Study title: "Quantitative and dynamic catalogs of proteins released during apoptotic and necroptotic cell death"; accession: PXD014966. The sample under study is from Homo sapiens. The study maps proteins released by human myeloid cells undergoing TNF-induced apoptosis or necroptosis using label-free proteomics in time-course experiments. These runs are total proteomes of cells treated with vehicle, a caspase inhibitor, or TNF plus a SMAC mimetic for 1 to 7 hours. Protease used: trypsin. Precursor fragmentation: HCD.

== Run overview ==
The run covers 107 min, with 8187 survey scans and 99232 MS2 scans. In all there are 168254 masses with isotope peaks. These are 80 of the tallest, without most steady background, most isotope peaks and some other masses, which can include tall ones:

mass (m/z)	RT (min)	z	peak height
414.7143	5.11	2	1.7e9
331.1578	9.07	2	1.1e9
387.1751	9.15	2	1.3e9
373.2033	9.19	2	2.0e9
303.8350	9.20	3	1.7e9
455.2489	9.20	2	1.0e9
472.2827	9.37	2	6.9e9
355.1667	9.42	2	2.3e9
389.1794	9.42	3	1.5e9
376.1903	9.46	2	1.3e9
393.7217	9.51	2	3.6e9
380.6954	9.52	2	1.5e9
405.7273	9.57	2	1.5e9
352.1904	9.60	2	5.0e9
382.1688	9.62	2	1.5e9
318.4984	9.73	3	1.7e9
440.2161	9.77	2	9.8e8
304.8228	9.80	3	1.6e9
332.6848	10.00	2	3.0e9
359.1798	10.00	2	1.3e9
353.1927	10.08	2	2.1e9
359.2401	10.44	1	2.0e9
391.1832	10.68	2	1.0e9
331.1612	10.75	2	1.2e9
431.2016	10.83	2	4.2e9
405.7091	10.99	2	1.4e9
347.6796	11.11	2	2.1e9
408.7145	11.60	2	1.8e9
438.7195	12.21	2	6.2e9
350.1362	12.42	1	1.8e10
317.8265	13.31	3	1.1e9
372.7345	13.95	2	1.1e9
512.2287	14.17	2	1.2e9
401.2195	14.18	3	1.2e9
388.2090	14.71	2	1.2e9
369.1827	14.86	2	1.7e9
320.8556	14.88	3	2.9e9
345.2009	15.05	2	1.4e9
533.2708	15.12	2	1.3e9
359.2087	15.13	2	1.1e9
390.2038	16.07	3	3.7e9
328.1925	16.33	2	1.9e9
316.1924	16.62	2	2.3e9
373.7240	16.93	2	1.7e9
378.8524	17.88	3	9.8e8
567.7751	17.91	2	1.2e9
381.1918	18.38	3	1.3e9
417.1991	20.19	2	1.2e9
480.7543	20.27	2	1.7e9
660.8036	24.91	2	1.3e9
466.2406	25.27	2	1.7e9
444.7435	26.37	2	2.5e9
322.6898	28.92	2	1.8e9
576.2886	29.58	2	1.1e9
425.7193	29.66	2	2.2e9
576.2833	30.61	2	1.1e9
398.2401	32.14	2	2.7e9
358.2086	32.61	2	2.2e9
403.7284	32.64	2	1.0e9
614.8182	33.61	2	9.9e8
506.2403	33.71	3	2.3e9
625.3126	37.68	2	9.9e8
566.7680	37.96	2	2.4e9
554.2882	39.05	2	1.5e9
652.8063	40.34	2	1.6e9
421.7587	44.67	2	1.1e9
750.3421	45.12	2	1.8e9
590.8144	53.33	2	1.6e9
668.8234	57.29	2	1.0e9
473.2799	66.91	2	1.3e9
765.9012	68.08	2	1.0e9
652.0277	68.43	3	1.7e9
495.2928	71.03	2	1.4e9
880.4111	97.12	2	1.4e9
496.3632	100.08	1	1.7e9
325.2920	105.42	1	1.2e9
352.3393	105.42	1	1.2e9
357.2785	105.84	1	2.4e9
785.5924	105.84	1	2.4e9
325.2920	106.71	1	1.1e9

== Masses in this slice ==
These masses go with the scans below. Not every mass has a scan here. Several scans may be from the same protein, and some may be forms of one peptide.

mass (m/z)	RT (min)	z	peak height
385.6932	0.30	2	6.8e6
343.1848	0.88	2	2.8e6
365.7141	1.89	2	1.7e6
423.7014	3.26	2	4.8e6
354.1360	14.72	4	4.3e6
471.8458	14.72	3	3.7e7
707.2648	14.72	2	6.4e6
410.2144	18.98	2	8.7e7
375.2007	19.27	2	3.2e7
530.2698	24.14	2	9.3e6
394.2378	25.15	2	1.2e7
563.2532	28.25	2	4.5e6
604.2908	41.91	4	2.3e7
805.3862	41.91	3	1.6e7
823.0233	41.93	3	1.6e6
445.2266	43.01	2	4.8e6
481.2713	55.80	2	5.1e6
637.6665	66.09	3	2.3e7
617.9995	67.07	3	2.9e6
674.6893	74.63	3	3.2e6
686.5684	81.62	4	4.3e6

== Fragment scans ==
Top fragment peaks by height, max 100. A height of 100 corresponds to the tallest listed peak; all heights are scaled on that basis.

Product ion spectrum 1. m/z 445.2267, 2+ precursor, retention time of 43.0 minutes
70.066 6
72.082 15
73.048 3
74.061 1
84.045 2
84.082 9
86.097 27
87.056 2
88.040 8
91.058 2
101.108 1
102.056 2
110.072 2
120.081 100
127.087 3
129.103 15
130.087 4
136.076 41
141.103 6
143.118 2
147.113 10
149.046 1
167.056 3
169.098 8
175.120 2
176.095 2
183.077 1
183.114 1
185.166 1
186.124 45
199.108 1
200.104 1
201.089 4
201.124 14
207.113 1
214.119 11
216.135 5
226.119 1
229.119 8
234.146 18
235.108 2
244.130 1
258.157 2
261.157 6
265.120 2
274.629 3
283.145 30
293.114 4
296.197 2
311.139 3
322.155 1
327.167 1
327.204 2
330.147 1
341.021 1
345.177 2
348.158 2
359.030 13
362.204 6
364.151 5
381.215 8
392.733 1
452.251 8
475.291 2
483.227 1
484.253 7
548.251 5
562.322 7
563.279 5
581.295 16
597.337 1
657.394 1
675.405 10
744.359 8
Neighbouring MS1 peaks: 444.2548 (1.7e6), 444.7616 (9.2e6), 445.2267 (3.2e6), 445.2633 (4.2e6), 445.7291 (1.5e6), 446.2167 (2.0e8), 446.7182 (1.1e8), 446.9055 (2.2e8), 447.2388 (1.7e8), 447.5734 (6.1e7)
Explained peaks:
ion	m/z
y1 +R	175.120
y2 +M(ox)	322.155
y4 +PE	548.251
y4^2+	274.629
b2 +DL	229.119
y2-64	258.157
y4-64	484.253
y5-64	597.337
a1	88.040
a2	201.124
immonium P	70.066
immonium E-18	84.045
immonium L/I	86.097
immonium E	102.056
Match: DLLPEM(ox)R, moderate, 65%; else SKEYFSK at M+1, very weak, 10%
Different peptides fit this precursor.
Source protein: Ribonuclease T2 (RNASET2, O00584), if the peptide is right
Likely interfering peptide: NVLSLTNK (2+, m/z 444.76): y1 147.113, b2 214.119, y2 261.157, b3 327.204, y3 362.204, y4 475.291, y5 562.322, y6 675.405

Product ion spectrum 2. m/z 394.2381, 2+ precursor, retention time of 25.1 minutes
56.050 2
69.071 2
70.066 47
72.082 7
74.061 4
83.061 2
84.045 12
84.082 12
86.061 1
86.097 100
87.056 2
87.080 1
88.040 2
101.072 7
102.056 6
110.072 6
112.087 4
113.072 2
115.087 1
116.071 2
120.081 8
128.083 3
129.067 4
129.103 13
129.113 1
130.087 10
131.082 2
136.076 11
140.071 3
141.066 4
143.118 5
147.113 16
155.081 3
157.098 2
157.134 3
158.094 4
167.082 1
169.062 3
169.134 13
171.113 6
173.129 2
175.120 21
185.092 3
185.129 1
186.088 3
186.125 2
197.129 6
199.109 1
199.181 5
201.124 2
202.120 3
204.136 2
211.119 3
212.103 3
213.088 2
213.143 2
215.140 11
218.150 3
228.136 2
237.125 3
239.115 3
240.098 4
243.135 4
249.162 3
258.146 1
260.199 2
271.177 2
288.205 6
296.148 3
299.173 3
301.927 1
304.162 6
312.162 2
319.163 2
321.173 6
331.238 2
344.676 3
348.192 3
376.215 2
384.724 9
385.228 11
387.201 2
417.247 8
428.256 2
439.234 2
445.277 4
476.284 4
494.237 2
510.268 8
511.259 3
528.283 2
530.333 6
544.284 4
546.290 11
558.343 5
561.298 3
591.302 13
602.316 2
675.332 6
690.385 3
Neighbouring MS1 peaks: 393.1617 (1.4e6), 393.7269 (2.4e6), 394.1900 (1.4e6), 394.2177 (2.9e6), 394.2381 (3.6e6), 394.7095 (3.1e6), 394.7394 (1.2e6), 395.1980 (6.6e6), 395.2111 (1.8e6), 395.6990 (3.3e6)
Explained peaks:
ion	m/z
y1 +K	147.113
y2 +L	260.199
y3 +A	331.238
y5 +AQ	530.333
b2 +TV	201.124
b3 +G	258.146
b6 +AQA	528.283
y1-18	129.103
y1-17	130.087
b5-18	439.234
b6-18	510.268
b6-17	511.259
a1	74.061
a2	173.129
parent-18^2+	385.228
internal VGA	228.136
immonium V	72.082
immonium Q-17	84.045
immonium K-17	84.082
immonium L/I	86.097
immonium Q	101.072
Match: TVGAQALK, strong, 95%
Source protein: L-serine dehydratase/L-threonine deaminase (SDS, P20132)

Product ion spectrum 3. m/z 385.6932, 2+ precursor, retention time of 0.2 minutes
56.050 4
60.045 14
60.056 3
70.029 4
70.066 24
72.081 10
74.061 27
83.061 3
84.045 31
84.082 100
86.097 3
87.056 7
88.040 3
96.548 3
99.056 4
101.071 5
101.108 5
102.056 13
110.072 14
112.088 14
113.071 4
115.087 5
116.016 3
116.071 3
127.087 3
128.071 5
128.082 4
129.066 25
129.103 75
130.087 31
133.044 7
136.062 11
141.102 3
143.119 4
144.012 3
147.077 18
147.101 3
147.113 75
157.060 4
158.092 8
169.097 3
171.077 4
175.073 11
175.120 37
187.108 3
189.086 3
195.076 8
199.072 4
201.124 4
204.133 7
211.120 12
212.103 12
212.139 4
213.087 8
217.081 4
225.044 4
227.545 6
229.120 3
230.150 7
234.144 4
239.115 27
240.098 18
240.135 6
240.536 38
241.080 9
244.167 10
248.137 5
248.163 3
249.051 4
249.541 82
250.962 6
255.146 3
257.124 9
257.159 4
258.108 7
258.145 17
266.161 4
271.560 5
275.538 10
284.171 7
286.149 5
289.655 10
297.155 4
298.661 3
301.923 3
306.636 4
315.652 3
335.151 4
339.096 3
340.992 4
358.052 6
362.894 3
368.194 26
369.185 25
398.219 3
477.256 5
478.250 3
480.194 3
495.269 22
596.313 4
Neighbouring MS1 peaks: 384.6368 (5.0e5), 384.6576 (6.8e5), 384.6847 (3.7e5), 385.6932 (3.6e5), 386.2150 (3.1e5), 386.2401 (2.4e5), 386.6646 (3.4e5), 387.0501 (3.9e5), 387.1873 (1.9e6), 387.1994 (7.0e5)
Explained peaks:
ion	m/z
y1 +K	147.113
y2 +H	284.171
y3 +N	398.219
y4 +P	495.269
y4^2+	248.137
y5 +T	596.313
y5^2+	298.661
b2 +SS	175.073
y1-18	129.103
y1-17	130.087
y2-18	266.161
y4-18	477.256
y4-17	478.250
y5-18^2+	289.655
b2-18	157.060
b3-18	258.108
a1	60.045
a2	147.077
immonium P	70.066
immonium T	74.061
immonium K-17	84.082
immonium N	87.056
immonium K	101.108
immonium H	110.072
Match: SSTPNHK, very strong, 98%
Source protein: DNA topoisomerase 2-alpha (TOP2A, P11388)

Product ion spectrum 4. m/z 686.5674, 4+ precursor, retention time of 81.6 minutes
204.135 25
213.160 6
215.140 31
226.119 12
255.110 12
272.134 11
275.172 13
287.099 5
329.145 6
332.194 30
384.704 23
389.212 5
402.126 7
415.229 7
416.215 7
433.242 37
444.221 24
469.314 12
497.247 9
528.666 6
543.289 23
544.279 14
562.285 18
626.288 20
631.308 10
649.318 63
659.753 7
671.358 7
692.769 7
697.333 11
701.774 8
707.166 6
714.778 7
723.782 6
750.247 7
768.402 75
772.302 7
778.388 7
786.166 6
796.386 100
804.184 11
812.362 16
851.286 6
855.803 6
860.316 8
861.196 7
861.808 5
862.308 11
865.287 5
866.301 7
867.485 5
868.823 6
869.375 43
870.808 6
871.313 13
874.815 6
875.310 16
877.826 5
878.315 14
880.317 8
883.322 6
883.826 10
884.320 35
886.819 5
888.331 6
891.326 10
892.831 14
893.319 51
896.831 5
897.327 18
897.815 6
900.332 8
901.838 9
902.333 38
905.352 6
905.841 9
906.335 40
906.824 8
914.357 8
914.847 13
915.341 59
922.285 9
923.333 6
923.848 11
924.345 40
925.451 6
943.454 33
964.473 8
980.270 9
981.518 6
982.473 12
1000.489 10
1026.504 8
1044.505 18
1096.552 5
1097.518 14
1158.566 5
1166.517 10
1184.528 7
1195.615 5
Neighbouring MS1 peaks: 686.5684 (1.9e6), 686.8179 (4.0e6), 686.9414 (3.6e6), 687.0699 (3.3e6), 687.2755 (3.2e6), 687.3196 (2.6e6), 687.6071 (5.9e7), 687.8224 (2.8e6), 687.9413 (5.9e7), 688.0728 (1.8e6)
Explained peaks:
ion	m/z
y4	444.221
y5 +V	543.289
y6 +Q	671.358
y7 +P	768.402
y7^2+	384.704
y8 +V	867.485
y9 +N	981.518
y10 +D	1096.552
y11 +V	1195.615
b2 +DR	272.134
b4 +PQ	497.247
b5 +E	626.288
b6 +A	697.333
b7 +D	812.362
b8 +G	869.375
b9 +I	982.473
y9-17	964.473
b2-17	255.110
b12-18^2+	659.753
internal QEA	329.145
Match: DRPQEADGIDSVIVVDNVPQVGPDR, carrying an iron(III) ion in place of three protons (+52.911 Da) at an undetermined site, strong, 90%
Source protein: Eukaryotic translation initiation factor 3 subunit B (EIF3B, P55884)

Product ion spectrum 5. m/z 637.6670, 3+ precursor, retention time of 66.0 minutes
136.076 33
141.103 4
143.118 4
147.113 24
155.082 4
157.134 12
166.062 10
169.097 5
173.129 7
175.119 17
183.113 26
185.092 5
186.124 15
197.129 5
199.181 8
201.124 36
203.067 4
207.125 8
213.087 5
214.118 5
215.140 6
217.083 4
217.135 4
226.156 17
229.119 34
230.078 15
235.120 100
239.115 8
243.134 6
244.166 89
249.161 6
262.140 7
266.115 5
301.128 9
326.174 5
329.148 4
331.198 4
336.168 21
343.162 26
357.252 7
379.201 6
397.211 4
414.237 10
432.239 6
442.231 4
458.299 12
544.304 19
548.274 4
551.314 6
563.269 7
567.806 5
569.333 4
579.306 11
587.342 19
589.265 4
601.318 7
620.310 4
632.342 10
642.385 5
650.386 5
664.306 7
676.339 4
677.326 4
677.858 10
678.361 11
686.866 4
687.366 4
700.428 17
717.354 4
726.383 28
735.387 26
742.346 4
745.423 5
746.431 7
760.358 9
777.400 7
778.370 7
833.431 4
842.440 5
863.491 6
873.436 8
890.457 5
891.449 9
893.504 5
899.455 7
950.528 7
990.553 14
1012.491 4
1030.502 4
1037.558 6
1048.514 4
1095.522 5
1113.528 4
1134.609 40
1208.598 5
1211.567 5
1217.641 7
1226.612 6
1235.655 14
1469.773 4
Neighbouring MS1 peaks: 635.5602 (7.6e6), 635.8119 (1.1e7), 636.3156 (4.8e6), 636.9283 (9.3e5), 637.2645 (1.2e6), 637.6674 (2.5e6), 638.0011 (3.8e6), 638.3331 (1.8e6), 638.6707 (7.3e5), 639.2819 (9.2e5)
Explained peaks:
ion	m/z
y1 +K	147.113
y2 +P	244.166
y3 +L	357.252
y4 +T	458.299
y5 +E	587.342
y6 +I	700.428
y7 +Y	863.491
y8 +S	950.528
y9 +S	1037.558
y10 +P	1134.609
y10^2+	567.806
y11 +T	1235.655
y12^2+ +H	686.866
y13 +P	1469.773
y13^2+	735.387
y16^2+ +DNV	899.455
b2 +LD	229.119
b3 +N	343.162
b4 +V	442.231
b6 +PH	676.339
b7 +T	777.400
b10 +PSS	1048.514
b11 +Y	1211.567
y2-18	226.156
y5-18	569.333
y11-18	1217.641
y12-18^2+	677.858
y13-18^2+	726.383
y15-17^2+	833.431
y16-18^2+	890.457
b7-17	760.358
b10-18	1030.502
a2	201.124
a4	414.237
internal PS	185.092
internal NV-28	186.124
internal VP	197.129
internal PH-28	207.125
internal NV	214.118
internal TL	215.140
internal DN	230.078
internal PH	235.120
internal HT	239.115
internal IE	243.134
internal DNV	329.148
internal PHT	336.168
internal PSSYI	548.274
immonium Y	136.076
y12-18^2+ M+1	678.361
y12^2+ M+1	687.366
Match: LDNVPHTPSSYIETLPK, very strong, 99%
Source protein: Nucleosome assembly protein 1-like 4 (NAP1L4, Q99733)

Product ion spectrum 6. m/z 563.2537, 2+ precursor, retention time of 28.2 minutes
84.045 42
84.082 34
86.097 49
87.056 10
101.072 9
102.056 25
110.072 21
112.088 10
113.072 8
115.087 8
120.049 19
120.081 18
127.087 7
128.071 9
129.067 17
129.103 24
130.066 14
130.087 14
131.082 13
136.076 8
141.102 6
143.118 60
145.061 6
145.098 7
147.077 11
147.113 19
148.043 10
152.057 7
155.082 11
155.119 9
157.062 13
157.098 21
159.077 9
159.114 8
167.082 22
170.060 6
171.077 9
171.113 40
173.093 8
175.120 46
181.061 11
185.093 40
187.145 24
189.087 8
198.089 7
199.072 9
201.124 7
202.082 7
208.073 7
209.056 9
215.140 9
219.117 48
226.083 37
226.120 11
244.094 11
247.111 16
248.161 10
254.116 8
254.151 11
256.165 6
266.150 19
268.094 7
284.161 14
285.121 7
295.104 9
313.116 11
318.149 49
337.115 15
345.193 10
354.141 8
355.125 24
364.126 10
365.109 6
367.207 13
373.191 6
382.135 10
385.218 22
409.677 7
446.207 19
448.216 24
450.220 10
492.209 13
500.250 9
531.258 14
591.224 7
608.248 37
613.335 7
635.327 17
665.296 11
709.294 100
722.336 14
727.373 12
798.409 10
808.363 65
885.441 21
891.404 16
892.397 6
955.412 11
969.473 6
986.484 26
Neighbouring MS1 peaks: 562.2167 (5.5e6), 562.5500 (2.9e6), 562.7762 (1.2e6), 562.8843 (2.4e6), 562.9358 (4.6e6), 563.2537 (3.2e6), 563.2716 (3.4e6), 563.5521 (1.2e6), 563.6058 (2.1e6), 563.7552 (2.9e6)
Explained peaks:
ion	m/z
y1 +R	175.120
y4 +GTD	448.216
y5 +C(cam)	608.248
y6 +T	709.294
y7 +V	808.363
b2 +GL	171.113
b3 +M(ox)	318.149
y5-17	591.224
y8-64	891.404
b3-64	254.151
b5-18	500.250
a2	143.118
parent-64^2+	531.258
immonium L/I	86.097
immonium R-17	112.088
Match: GLM(ox)VTC(cam)GTDR, very strong, 99%
Source protein: WD repeat and FYVE domain-containing protein 1 (WDFY1, Q8IWB7)

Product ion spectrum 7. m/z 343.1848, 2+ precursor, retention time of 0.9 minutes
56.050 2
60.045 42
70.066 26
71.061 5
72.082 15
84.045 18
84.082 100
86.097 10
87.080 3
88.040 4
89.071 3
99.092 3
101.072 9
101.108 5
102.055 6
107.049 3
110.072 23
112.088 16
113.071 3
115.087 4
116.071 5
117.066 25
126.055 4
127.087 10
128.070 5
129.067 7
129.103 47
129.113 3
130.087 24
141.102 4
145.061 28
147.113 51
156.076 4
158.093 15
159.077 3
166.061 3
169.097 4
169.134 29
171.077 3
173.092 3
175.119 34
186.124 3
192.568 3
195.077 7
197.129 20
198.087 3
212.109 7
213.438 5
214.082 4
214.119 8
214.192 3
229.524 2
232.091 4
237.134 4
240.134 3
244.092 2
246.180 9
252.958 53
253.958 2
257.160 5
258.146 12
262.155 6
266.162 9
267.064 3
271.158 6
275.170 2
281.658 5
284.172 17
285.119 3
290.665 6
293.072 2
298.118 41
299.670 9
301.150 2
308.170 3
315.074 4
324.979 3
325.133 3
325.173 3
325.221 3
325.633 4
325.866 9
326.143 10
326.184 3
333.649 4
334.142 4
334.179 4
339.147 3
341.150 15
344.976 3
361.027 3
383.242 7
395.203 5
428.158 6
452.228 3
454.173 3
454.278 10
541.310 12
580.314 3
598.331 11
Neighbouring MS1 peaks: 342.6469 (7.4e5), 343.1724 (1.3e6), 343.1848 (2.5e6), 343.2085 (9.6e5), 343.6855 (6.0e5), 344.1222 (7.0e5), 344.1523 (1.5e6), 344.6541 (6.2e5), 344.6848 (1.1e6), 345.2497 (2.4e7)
Explained peaks:
ion	m/z
y1 +K	147.113
y2 +H	284.172
y3 +V	383.242
y4 +A	454.278
y5 +S	541.310
y5^2+	271.158
y6 +G	598.331
y6^2+	299.670
b2 +SG	145.061
b3 +S	232.091
y1-18	129.103
y1-17	130.087
y2-18	266.162
y5-18^2+	262.155
y6-18^2+	290.665
b3-18	214.082
b4-18	285.119
a1	60.045
a2	117.066
parent-18^2+	334.179
internal SAV-18	240.134
internal SAV	258.146
internal AVH	308.170
internal SAVH	395.203
immonium V	72.082
immonium K-17	84.082
immonium K	101.108
immonium H	110.072
Match: SGSAVHK, very strong, 99%
Source protein: U3 small nucleolar RNA-associated protein 4 homolog (UTP4, Q969X6)

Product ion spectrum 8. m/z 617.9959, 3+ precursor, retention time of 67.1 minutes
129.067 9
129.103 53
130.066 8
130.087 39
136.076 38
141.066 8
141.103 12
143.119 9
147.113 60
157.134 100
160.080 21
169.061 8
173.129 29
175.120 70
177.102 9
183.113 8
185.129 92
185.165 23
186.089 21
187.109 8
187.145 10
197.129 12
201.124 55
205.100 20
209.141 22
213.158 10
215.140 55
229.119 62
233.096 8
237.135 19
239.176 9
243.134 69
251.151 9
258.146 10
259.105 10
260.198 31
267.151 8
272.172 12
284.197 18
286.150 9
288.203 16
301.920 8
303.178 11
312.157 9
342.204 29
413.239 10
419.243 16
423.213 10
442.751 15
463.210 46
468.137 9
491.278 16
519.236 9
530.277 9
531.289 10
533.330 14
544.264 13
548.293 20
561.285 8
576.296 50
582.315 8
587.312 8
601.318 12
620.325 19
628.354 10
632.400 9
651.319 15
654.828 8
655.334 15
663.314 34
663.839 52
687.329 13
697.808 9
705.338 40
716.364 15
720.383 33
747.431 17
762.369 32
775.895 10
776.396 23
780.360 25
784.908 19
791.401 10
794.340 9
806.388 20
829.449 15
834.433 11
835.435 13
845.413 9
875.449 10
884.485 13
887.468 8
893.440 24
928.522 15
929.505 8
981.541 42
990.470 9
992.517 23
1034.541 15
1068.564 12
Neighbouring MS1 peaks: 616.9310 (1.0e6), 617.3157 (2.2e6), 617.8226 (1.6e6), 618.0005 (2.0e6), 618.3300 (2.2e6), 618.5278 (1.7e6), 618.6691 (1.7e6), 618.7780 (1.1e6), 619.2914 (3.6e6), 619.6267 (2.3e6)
Explained peaks:
ion	m/z
y1 +K	147.113
y2 +L	260.198
y5 +SSV	533.330
y6 +V	632.400
y7 +D	747.431
y8 +H	884.485
y8^2+	442.751
y9 +P	981.541
y9^2+	491.278
y10 +S	1068.564
y12^2+ +GN	620.325
y13^2+ +S	663.839
y14^2+ +L	720.383
y15^2+ +E	784.908
y16^2+ +V	834.433
b2 +AL	185.129
b3 +V	284.197
b4 +E	413.239
y1-18	129.103
y1-17	130.087
y4-17^2+	215.140
y13-18^2+	654.828
y13-17^2+	655.334
y15-18^2+	775.895
y15-17^2+	776.396
b13-18^2+	651.319
a2	157.134
internal LSG	258.146
internal SGN	259.105
internal LVE	342.204
Match: ALVELSGNSPHDVSSVLK, very strong, 99%
Source protein: GEM-interacting protein (GMIP, Q9P107)

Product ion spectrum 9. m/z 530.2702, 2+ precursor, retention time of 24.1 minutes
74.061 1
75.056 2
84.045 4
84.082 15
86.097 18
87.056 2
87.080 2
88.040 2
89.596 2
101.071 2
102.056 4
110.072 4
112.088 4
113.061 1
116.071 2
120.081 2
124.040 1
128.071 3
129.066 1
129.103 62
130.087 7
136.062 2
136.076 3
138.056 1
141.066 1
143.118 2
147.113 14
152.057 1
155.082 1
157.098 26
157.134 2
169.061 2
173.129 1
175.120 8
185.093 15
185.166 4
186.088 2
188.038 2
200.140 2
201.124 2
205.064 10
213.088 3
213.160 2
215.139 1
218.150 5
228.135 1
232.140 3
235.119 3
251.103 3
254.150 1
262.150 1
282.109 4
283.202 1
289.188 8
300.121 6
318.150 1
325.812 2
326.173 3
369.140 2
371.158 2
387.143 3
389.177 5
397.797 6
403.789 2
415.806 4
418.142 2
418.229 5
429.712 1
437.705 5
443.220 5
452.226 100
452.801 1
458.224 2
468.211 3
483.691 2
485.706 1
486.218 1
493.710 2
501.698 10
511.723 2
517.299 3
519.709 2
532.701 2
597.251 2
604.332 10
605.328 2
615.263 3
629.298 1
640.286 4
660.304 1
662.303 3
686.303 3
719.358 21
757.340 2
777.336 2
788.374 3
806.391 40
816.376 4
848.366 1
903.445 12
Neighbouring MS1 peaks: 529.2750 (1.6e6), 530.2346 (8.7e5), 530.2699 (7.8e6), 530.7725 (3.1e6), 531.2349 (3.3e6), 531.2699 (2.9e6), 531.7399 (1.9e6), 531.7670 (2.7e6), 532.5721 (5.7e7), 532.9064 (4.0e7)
Explained peaks:
ion	m/z
y1 +K	147.113
y2 +A	218.150
y3 +A	289.188
y4 +E	418.229
y5 +V	517.299
y6 +S	604.332
y7 +D	719.358
y8 +S	806.391
y9 +P	903.445
y9^2+	452.226
b2 +GV	157.098
b3 +P	254.150
y1-17	130.087
y2-18	200.140
y2-17	201.124
y8-18	788.374
y9-18^2+	443.220
a2	129.103
internal PS	185.093
internal PSD-18	282.109
internal PSD	300.121
internal PSDSV	486.218
internal PSDSVE	615.263
immonium E-18	84.045
immonium K-17	84.082
immonium D	88.040
immonium E	102.056
Match: GVPSDSVEAAK, very strong, 99%
Source protein: Nucleosome assembly protein 1-like 4 (NAP1L4, Q99733)

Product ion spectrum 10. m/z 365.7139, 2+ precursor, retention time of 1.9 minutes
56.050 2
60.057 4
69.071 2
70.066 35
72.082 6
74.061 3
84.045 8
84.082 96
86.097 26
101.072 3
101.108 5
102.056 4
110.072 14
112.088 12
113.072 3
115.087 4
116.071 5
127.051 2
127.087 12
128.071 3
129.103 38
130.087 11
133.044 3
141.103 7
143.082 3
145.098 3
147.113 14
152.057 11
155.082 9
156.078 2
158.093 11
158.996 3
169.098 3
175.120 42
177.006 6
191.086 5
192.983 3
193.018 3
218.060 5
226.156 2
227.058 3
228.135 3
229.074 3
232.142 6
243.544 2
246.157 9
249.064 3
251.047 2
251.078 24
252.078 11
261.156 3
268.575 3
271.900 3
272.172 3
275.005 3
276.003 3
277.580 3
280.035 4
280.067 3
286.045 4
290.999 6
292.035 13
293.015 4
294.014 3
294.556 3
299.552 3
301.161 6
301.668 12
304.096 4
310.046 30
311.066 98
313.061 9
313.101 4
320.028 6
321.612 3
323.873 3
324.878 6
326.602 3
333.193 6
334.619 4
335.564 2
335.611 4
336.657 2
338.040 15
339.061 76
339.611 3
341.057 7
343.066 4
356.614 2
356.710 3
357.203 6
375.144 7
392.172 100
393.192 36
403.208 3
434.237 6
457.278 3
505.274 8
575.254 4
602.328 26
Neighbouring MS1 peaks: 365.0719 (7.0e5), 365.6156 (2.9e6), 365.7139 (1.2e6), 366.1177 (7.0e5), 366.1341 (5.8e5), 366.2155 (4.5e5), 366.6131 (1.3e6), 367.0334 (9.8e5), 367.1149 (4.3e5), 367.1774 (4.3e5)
Explained peaks:
ion	m/z
y1 +R	175.120
y2 +A	246.157
y3 +S	333.193
y4 +T	434.237
y5 +A	505.274
y6 +P	602.328
y6^2+	301.668
b2 +KP	226.156
y1-17	158.093
a1	101.108
parent-18^2+	356.710
parent-17^2+	357.203
immonium P	70.066
immonium T	74.061
immonium K-17	84.082
immonium R-17	112.088
Match: KPATSAR, very strong, 99%
Source protein: Heterochromatin protein 1-binding protein 3 (HP1BP3, Q5SSJ5)

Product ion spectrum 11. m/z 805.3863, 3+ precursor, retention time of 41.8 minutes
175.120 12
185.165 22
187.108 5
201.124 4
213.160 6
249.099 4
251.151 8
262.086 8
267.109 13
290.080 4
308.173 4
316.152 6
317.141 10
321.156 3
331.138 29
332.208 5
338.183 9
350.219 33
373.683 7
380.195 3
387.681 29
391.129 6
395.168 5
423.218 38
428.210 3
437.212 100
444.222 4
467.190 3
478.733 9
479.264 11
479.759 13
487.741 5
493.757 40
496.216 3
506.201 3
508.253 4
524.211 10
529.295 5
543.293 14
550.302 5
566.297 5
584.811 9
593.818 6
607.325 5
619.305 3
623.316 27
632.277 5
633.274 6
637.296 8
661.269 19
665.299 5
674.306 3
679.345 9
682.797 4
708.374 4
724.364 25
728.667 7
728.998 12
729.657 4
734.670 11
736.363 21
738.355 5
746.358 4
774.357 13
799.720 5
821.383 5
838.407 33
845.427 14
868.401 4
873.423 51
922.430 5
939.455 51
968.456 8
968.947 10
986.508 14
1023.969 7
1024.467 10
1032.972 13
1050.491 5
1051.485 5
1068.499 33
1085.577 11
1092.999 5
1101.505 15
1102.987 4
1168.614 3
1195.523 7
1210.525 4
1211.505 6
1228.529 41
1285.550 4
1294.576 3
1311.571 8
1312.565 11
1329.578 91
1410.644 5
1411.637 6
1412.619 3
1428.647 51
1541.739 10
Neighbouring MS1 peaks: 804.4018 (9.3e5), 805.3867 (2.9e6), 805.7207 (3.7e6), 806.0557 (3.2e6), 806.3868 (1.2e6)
Explained peaks:
ion	m/z
y1 +R	175.120
y2 +Y	338.183
y4 +EV	566.297
y5 +G	623.316
y6 +T	724.364
y7 +N	838.407
y8 +T	939.455
y9 +E	1068.499
y10 +C(cam)	1228.529
y11 +T	1329.578
y11^2+	665.299
y12 +V	1428.647
y13 +I	1541.739
y15^2+ +GH	868.401
y17^2+ +AE	968.456
y18^2+ +E	1032.972
y19^2+ +H	1101.505
y19^3+	734.670
b2 +VL	213.160
b3 +H	350.219
b4 +E	479.264
b5 +A	550.302
b6 +E	679.345
b7 +G	736.363
b8 +H	873.423
b8^2+	437.212
b9 +I	986.508
b9^2+	493.757
b10 +V	1085.577
b10^2+	543.293
b11^2+ +T	593.818
b13^2+ +C(cam)E	738.355
y2-17	321.156
y7-17	821.383
y8-17	922.430
y9-18	1050.491
y10-18	1210.525
y10-17	1211.505
y11-18	1311.571
y11-17	1312.565
y12-18	1410.644
y18-18^2+	1023.969
y18-17^2+	1024.467
y19-17^2+	1092.999
b3-18	332.208
b8-18^2+	428.210
b11-18	1168.614
b11-18^2+	584.811
a2	185.165
a7	708.374
a8	845.427
parent-17^3+	799.720
internal VT	201.124
internal HE-18	249.099
internal LH	251.151
internal TC(cam)	262.086
internal HE	267.109
internal C(cam)E	290.080
internal GHI	308.173
internal LHE	380.195
internal TC(cam)E	391.129
internal AEGH	395.168
internal HEAE	467.190
y12-18 M+1	1411.637
Match: VLHEAEGHIVTC(cam)ETNTGEVYR, very strong, 99%
Source protein: Small nuclear ribonucleoprotein Sm D3 (SNRPD3, P62318)

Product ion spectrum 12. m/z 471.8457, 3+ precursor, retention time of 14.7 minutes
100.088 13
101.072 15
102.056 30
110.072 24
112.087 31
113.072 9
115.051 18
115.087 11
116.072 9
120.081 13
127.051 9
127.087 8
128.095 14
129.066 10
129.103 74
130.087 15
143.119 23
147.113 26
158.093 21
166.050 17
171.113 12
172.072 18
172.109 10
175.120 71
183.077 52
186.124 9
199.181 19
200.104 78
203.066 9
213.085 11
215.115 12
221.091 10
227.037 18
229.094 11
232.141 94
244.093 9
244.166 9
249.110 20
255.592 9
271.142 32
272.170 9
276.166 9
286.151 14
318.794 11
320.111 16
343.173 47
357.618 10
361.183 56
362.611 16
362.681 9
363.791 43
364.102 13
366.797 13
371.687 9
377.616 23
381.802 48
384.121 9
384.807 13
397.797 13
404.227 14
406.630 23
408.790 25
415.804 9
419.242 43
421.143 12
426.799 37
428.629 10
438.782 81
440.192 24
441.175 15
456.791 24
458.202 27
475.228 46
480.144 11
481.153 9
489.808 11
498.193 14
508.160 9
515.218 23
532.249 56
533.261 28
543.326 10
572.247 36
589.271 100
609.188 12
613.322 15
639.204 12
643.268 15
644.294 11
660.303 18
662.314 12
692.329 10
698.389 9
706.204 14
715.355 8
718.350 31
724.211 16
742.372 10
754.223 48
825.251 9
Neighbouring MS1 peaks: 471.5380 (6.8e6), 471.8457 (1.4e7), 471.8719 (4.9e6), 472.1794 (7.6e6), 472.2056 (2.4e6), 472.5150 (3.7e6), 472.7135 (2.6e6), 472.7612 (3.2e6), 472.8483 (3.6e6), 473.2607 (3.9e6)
Explained peaks:
ion	m/z
y1 +R	175.120
y2 +G	232.141
y3 +E	361.183
y4 +N	475.228
y5 +G	532.249
y6 +G	589.271
y7 +A	660.303
y11^3+	381.802
b2 +AQ	200.104
b3 +A	271.142
b7	754.223
y1-17	158.093
y2-17	215.115
y3-18	343.173
y4-17	458.202
y5-17	515.218
y6-17	572.247
b2-17	183.077
a2	172.109
internal GGN	229.094
internal DAG	244.093
immonium Q	101.072
immonium E	102.056
immonium R-17	112.087
Match: AQAVSEDAGGNEGR, carrying an iron(III) ion in place of three protons (+52.911 Da) at an undetermined site, strong, 90%
Source protein: Eukaryotic translation initiation factor 3 subunit B (EIF3B, P55884)

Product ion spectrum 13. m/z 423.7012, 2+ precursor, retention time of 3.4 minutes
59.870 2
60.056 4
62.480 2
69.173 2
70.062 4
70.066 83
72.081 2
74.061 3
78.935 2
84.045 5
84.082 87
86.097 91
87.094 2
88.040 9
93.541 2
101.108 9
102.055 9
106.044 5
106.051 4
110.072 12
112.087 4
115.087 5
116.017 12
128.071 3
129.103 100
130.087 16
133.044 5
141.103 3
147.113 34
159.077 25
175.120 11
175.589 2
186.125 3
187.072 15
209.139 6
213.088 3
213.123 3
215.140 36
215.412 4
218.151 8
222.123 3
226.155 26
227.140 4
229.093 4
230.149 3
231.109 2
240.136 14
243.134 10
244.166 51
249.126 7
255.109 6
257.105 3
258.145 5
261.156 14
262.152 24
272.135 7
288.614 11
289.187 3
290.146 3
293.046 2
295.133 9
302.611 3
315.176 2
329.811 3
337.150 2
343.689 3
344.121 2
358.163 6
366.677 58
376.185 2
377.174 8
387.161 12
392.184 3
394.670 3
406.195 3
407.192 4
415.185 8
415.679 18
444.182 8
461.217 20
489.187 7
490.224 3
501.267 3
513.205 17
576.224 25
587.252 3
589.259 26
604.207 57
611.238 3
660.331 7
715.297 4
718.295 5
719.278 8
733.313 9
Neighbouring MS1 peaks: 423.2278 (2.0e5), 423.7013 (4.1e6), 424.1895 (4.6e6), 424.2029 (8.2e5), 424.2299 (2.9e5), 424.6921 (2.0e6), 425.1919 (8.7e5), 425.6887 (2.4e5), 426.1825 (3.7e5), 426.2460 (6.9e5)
Explained peaks:
ion	m/z
y1 +K	147.113
y2 +N	261.156
y3 +D	376.185
y4 +N	490.224
y6 +EN	733.313
b2 +LE	243.134
y1-18	129.103
y1-17	130.087
y6-18	715.297
a2	215.140
parent-17^2+	415.185
immonium E-18	84.045
immonium K-17	84.082
immonium L/I	86.097
immonium D	88.040
immonium K	101.108
immonium E	102.055
Match: LENNDNK, moderate, 80%; else KEPDDSR, very weak, 15%
Different peptides fit this precursor.

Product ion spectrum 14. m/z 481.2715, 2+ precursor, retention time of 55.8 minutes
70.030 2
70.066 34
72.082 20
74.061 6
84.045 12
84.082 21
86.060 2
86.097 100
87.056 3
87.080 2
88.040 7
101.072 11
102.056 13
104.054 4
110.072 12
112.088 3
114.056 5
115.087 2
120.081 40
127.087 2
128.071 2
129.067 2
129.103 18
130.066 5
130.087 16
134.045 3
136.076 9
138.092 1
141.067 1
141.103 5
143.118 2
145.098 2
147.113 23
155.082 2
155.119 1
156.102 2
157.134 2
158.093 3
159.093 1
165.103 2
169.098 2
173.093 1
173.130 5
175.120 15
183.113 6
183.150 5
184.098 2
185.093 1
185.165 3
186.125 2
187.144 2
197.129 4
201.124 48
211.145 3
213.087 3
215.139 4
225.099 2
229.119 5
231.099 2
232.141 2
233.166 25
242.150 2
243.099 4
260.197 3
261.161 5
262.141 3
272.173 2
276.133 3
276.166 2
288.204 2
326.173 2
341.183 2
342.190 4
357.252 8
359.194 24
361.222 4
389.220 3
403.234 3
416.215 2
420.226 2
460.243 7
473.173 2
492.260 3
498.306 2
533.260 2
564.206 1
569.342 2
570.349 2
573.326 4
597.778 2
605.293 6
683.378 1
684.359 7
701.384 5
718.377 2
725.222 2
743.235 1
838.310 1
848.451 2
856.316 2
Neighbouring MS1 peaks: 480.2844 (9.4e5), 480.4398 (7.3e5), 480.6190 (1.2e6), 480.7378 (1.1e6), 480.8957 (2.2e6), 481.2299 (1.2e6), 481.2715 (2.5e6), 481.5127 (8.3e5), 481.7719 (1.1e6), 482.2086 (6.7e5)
Explained peaks:
ion	m/z
y1 +K	147.113
y2 +D	262.141
y3 +P	359.194
y4 +T	460.243
y5 +I	573.326
y6 +Q	701.384
y7 +F	848.451
b2 +LF	261.161
b3 +Q	389.220
y1-18	129.103
y1-17	130.087
y3-18	341.183
y6-17	684.359
y6-18^2+	342.190
y7-17^2+	416.215
b6-17	683.378
a2	233.166
a3	361.222
internal PD-28	185.093
internal IT-28	187.144
internal IT-18	197.129
internal PD	213.087
internal IT	215.139
internal QI	242.150
internal FQ	276.133
immonium P	70.066
immonium T	74.061
immonium Q-17	84.045
immonium K-17	84.082
immonium L/I	86.097
immonium D	88.040
immonium Q	101.072
immonium F	120.081
Match: LFQITPDK, very strong, 99%
Source protein: U3 small nucleolar RNA-associated protein 4 homolog (UTP4, Q969X6)

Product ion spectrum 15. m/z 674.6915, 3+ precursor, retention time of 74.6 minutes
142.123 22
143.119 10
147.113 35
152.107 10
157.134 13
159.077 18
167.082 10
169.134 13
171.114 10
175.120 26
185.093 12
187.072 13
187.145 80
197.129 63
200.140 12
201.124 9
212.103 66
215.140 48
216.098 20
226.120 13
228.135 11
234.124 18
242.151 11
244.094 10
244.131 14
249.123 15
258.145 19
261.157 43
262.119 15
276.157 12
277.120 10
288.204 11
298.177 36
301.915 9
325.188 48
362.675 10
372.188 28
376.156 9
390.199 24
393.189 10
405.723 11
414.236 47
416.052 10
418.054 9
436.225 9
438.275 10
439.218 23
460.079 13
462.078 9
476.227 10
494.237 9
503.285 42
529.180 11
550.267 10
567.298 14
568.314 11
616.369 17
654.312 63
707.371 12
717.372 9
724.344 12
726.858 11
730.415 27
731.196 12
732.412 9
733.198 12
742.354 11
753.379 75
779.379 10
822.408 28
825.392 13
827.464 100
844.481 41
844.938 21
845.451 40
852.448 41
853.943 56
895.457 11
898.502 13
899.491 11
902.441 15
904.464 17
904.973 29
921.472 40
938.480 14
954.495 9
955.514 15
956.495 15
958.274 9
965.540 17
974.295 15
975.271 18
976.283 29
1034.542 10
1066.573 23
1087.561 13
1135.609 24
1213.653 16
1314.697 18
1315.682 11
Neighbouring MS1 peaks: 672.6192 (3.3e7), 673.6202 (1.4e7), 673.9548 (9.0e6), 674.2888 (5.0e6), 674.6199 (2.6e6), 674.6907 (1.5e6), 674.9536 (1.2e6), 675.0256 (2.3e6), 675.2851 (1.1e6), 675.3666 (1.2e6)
Explained peaks:
ion	m/z
y1 +K	147.113
y2 +E	276.157
y3 +Y	439.218
y5 +SQ	654.312
y6 +V	753.379
y7 +V	852.448
y8 +L	965.540
y9 +T	1066.573
y10 +F	1213.653
y11 +T	1314.697
y15^2+	853.943
y16^2+ +T	904.464
b2 +LT	215.140
b9	956.495
b17^2+	938.480
y2-18	258.145
y12-18^2+	717.372
y15-18^2+	844.938
y16-18^2+	895.457
b2-18	197.129
b3-18	298.177
a2	187.145
internal PGTH	393.189
internal VVSQ	414.236
internal PGTHT	494.237
y16^2+ M+1	904.973
Match: LTTPGTHTFTLVVSQYEK, very strong, 99%
Source protein: Calpain-7 (CAPN7, Q9Y6W3)

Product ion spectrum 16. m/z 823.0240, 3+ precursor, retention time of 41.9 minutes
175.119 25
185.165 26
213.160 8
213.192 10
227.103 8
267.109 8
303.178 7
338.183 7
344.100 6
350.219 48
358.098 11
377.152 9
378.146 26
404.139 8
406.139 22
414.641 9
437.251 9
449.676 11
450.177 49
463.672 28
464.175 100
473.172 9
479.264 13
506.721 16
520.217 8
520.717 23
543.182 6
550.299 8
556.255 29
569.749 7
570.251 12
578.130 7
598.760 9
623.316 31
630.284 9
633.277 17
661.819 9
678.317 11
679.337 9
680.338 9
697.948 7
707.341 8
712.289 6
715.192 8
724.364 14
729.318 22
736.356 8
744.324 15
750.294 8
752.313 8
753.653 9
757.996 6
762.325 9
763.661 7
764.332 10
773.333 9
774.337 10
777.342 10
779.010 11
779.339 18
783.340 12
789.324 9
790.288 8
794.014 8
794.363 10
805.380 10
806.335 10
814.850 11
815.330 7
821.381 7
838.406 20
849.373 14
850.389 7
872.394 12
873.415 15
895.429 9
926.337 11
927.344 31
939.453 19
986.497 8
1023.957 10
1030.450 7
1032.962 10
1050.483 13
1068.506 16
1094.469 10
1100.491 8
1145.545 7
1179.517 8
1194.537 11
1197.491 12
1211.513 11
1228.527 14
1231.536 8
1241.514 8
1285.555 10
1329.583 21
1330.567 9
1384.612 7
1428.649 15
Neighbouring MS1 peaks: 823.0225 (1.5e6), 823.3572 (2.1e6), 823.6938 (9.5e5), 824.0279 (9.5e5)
Explained peaks: none made
Match: no peptide assigned

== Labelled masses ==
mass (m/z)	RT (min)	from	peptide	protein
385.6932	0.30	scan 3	SSTPNHK	TOP2A
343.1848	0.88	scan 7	SGSAVHK	UTP4
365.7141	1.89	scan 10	KPATSAR	HP1BP3
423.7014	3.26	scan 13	LENNDNK (uncertain)	-
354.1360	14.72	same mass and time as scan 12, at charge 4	AQAVSEDAGGNEGR, carrying an iron(III) ion in place of three protons (+52.911 Da) at an undetermined site	EIF3B
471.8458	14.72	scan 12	AQAVSEDAGGNEGR and an iron(III) ion in place of three protons (+52.911 Da), position not fixed by the fragments	EIF3B
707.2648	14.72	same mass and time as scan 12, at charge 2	AQAVSEDAGGNEGR + an iron(III) ion in place of three protons (+52.911 Da) (site open)	EIF3B
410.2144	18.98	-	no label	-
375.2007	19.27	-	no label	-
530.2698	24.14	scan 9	GVPSDSVEAAK	NAP1L4
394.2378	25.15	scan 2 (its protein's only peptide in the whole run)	TVGAQALK	SDS (rests on one peptide)
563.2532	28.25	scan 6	GLM(ox)VTC(cam)GTDR	WDFY1
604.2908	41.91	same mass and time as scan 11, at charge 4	VLHEAEGHIVTC(cam)ETNTGEVYR	SNRPD3
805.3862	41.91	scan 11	VLHEAEGHIVTC(cam)ETNTGEVYR	SNRPD3
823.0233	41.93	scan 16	no label	-
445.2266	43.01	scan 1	DLLPEM(ox)R (uncertain)	RNASET2, if the peptide is right
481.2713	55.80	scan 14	LFQITPDK	UTP4
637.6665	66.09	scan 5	LDNVPHTPSSYIETLPK	NAP1L4
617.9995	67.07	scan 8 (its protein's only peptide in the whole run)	ALVELSGNSPHDVSSVLK	GMIP (rests on one peptide)
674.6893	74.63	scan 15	LTTPGTHTFTLVVSQYEK	CAPN7
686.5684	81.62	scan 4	DRPQEADGIDSVIVVDNVPQVGPDR + an iron(III) ion in place of three protons (+52.911 Da) (site open)	EIF3B

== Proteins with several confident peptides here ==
- Scans 4 and 12: 2 peptides of Eukaryotic translation initiation factor 3 subunit B (EIF3B, P55884). These scans cover residues 121-134 and 175-199 of its 814 residues.
- Scans 5 and 9: 2 peptides of Nucleosome assembly protein 1-like 4 (NAP1L4, Q99733). These scans cover residues 9-19 and 45-61 of its 375 residues.
- Scans 7 and 14: 2 peptides of U3 small nucleolar RNA-associated protein 4 homolog (UTP4, Q969X6). These scans cover residues 127-134 and 175-181 of its 686 residues.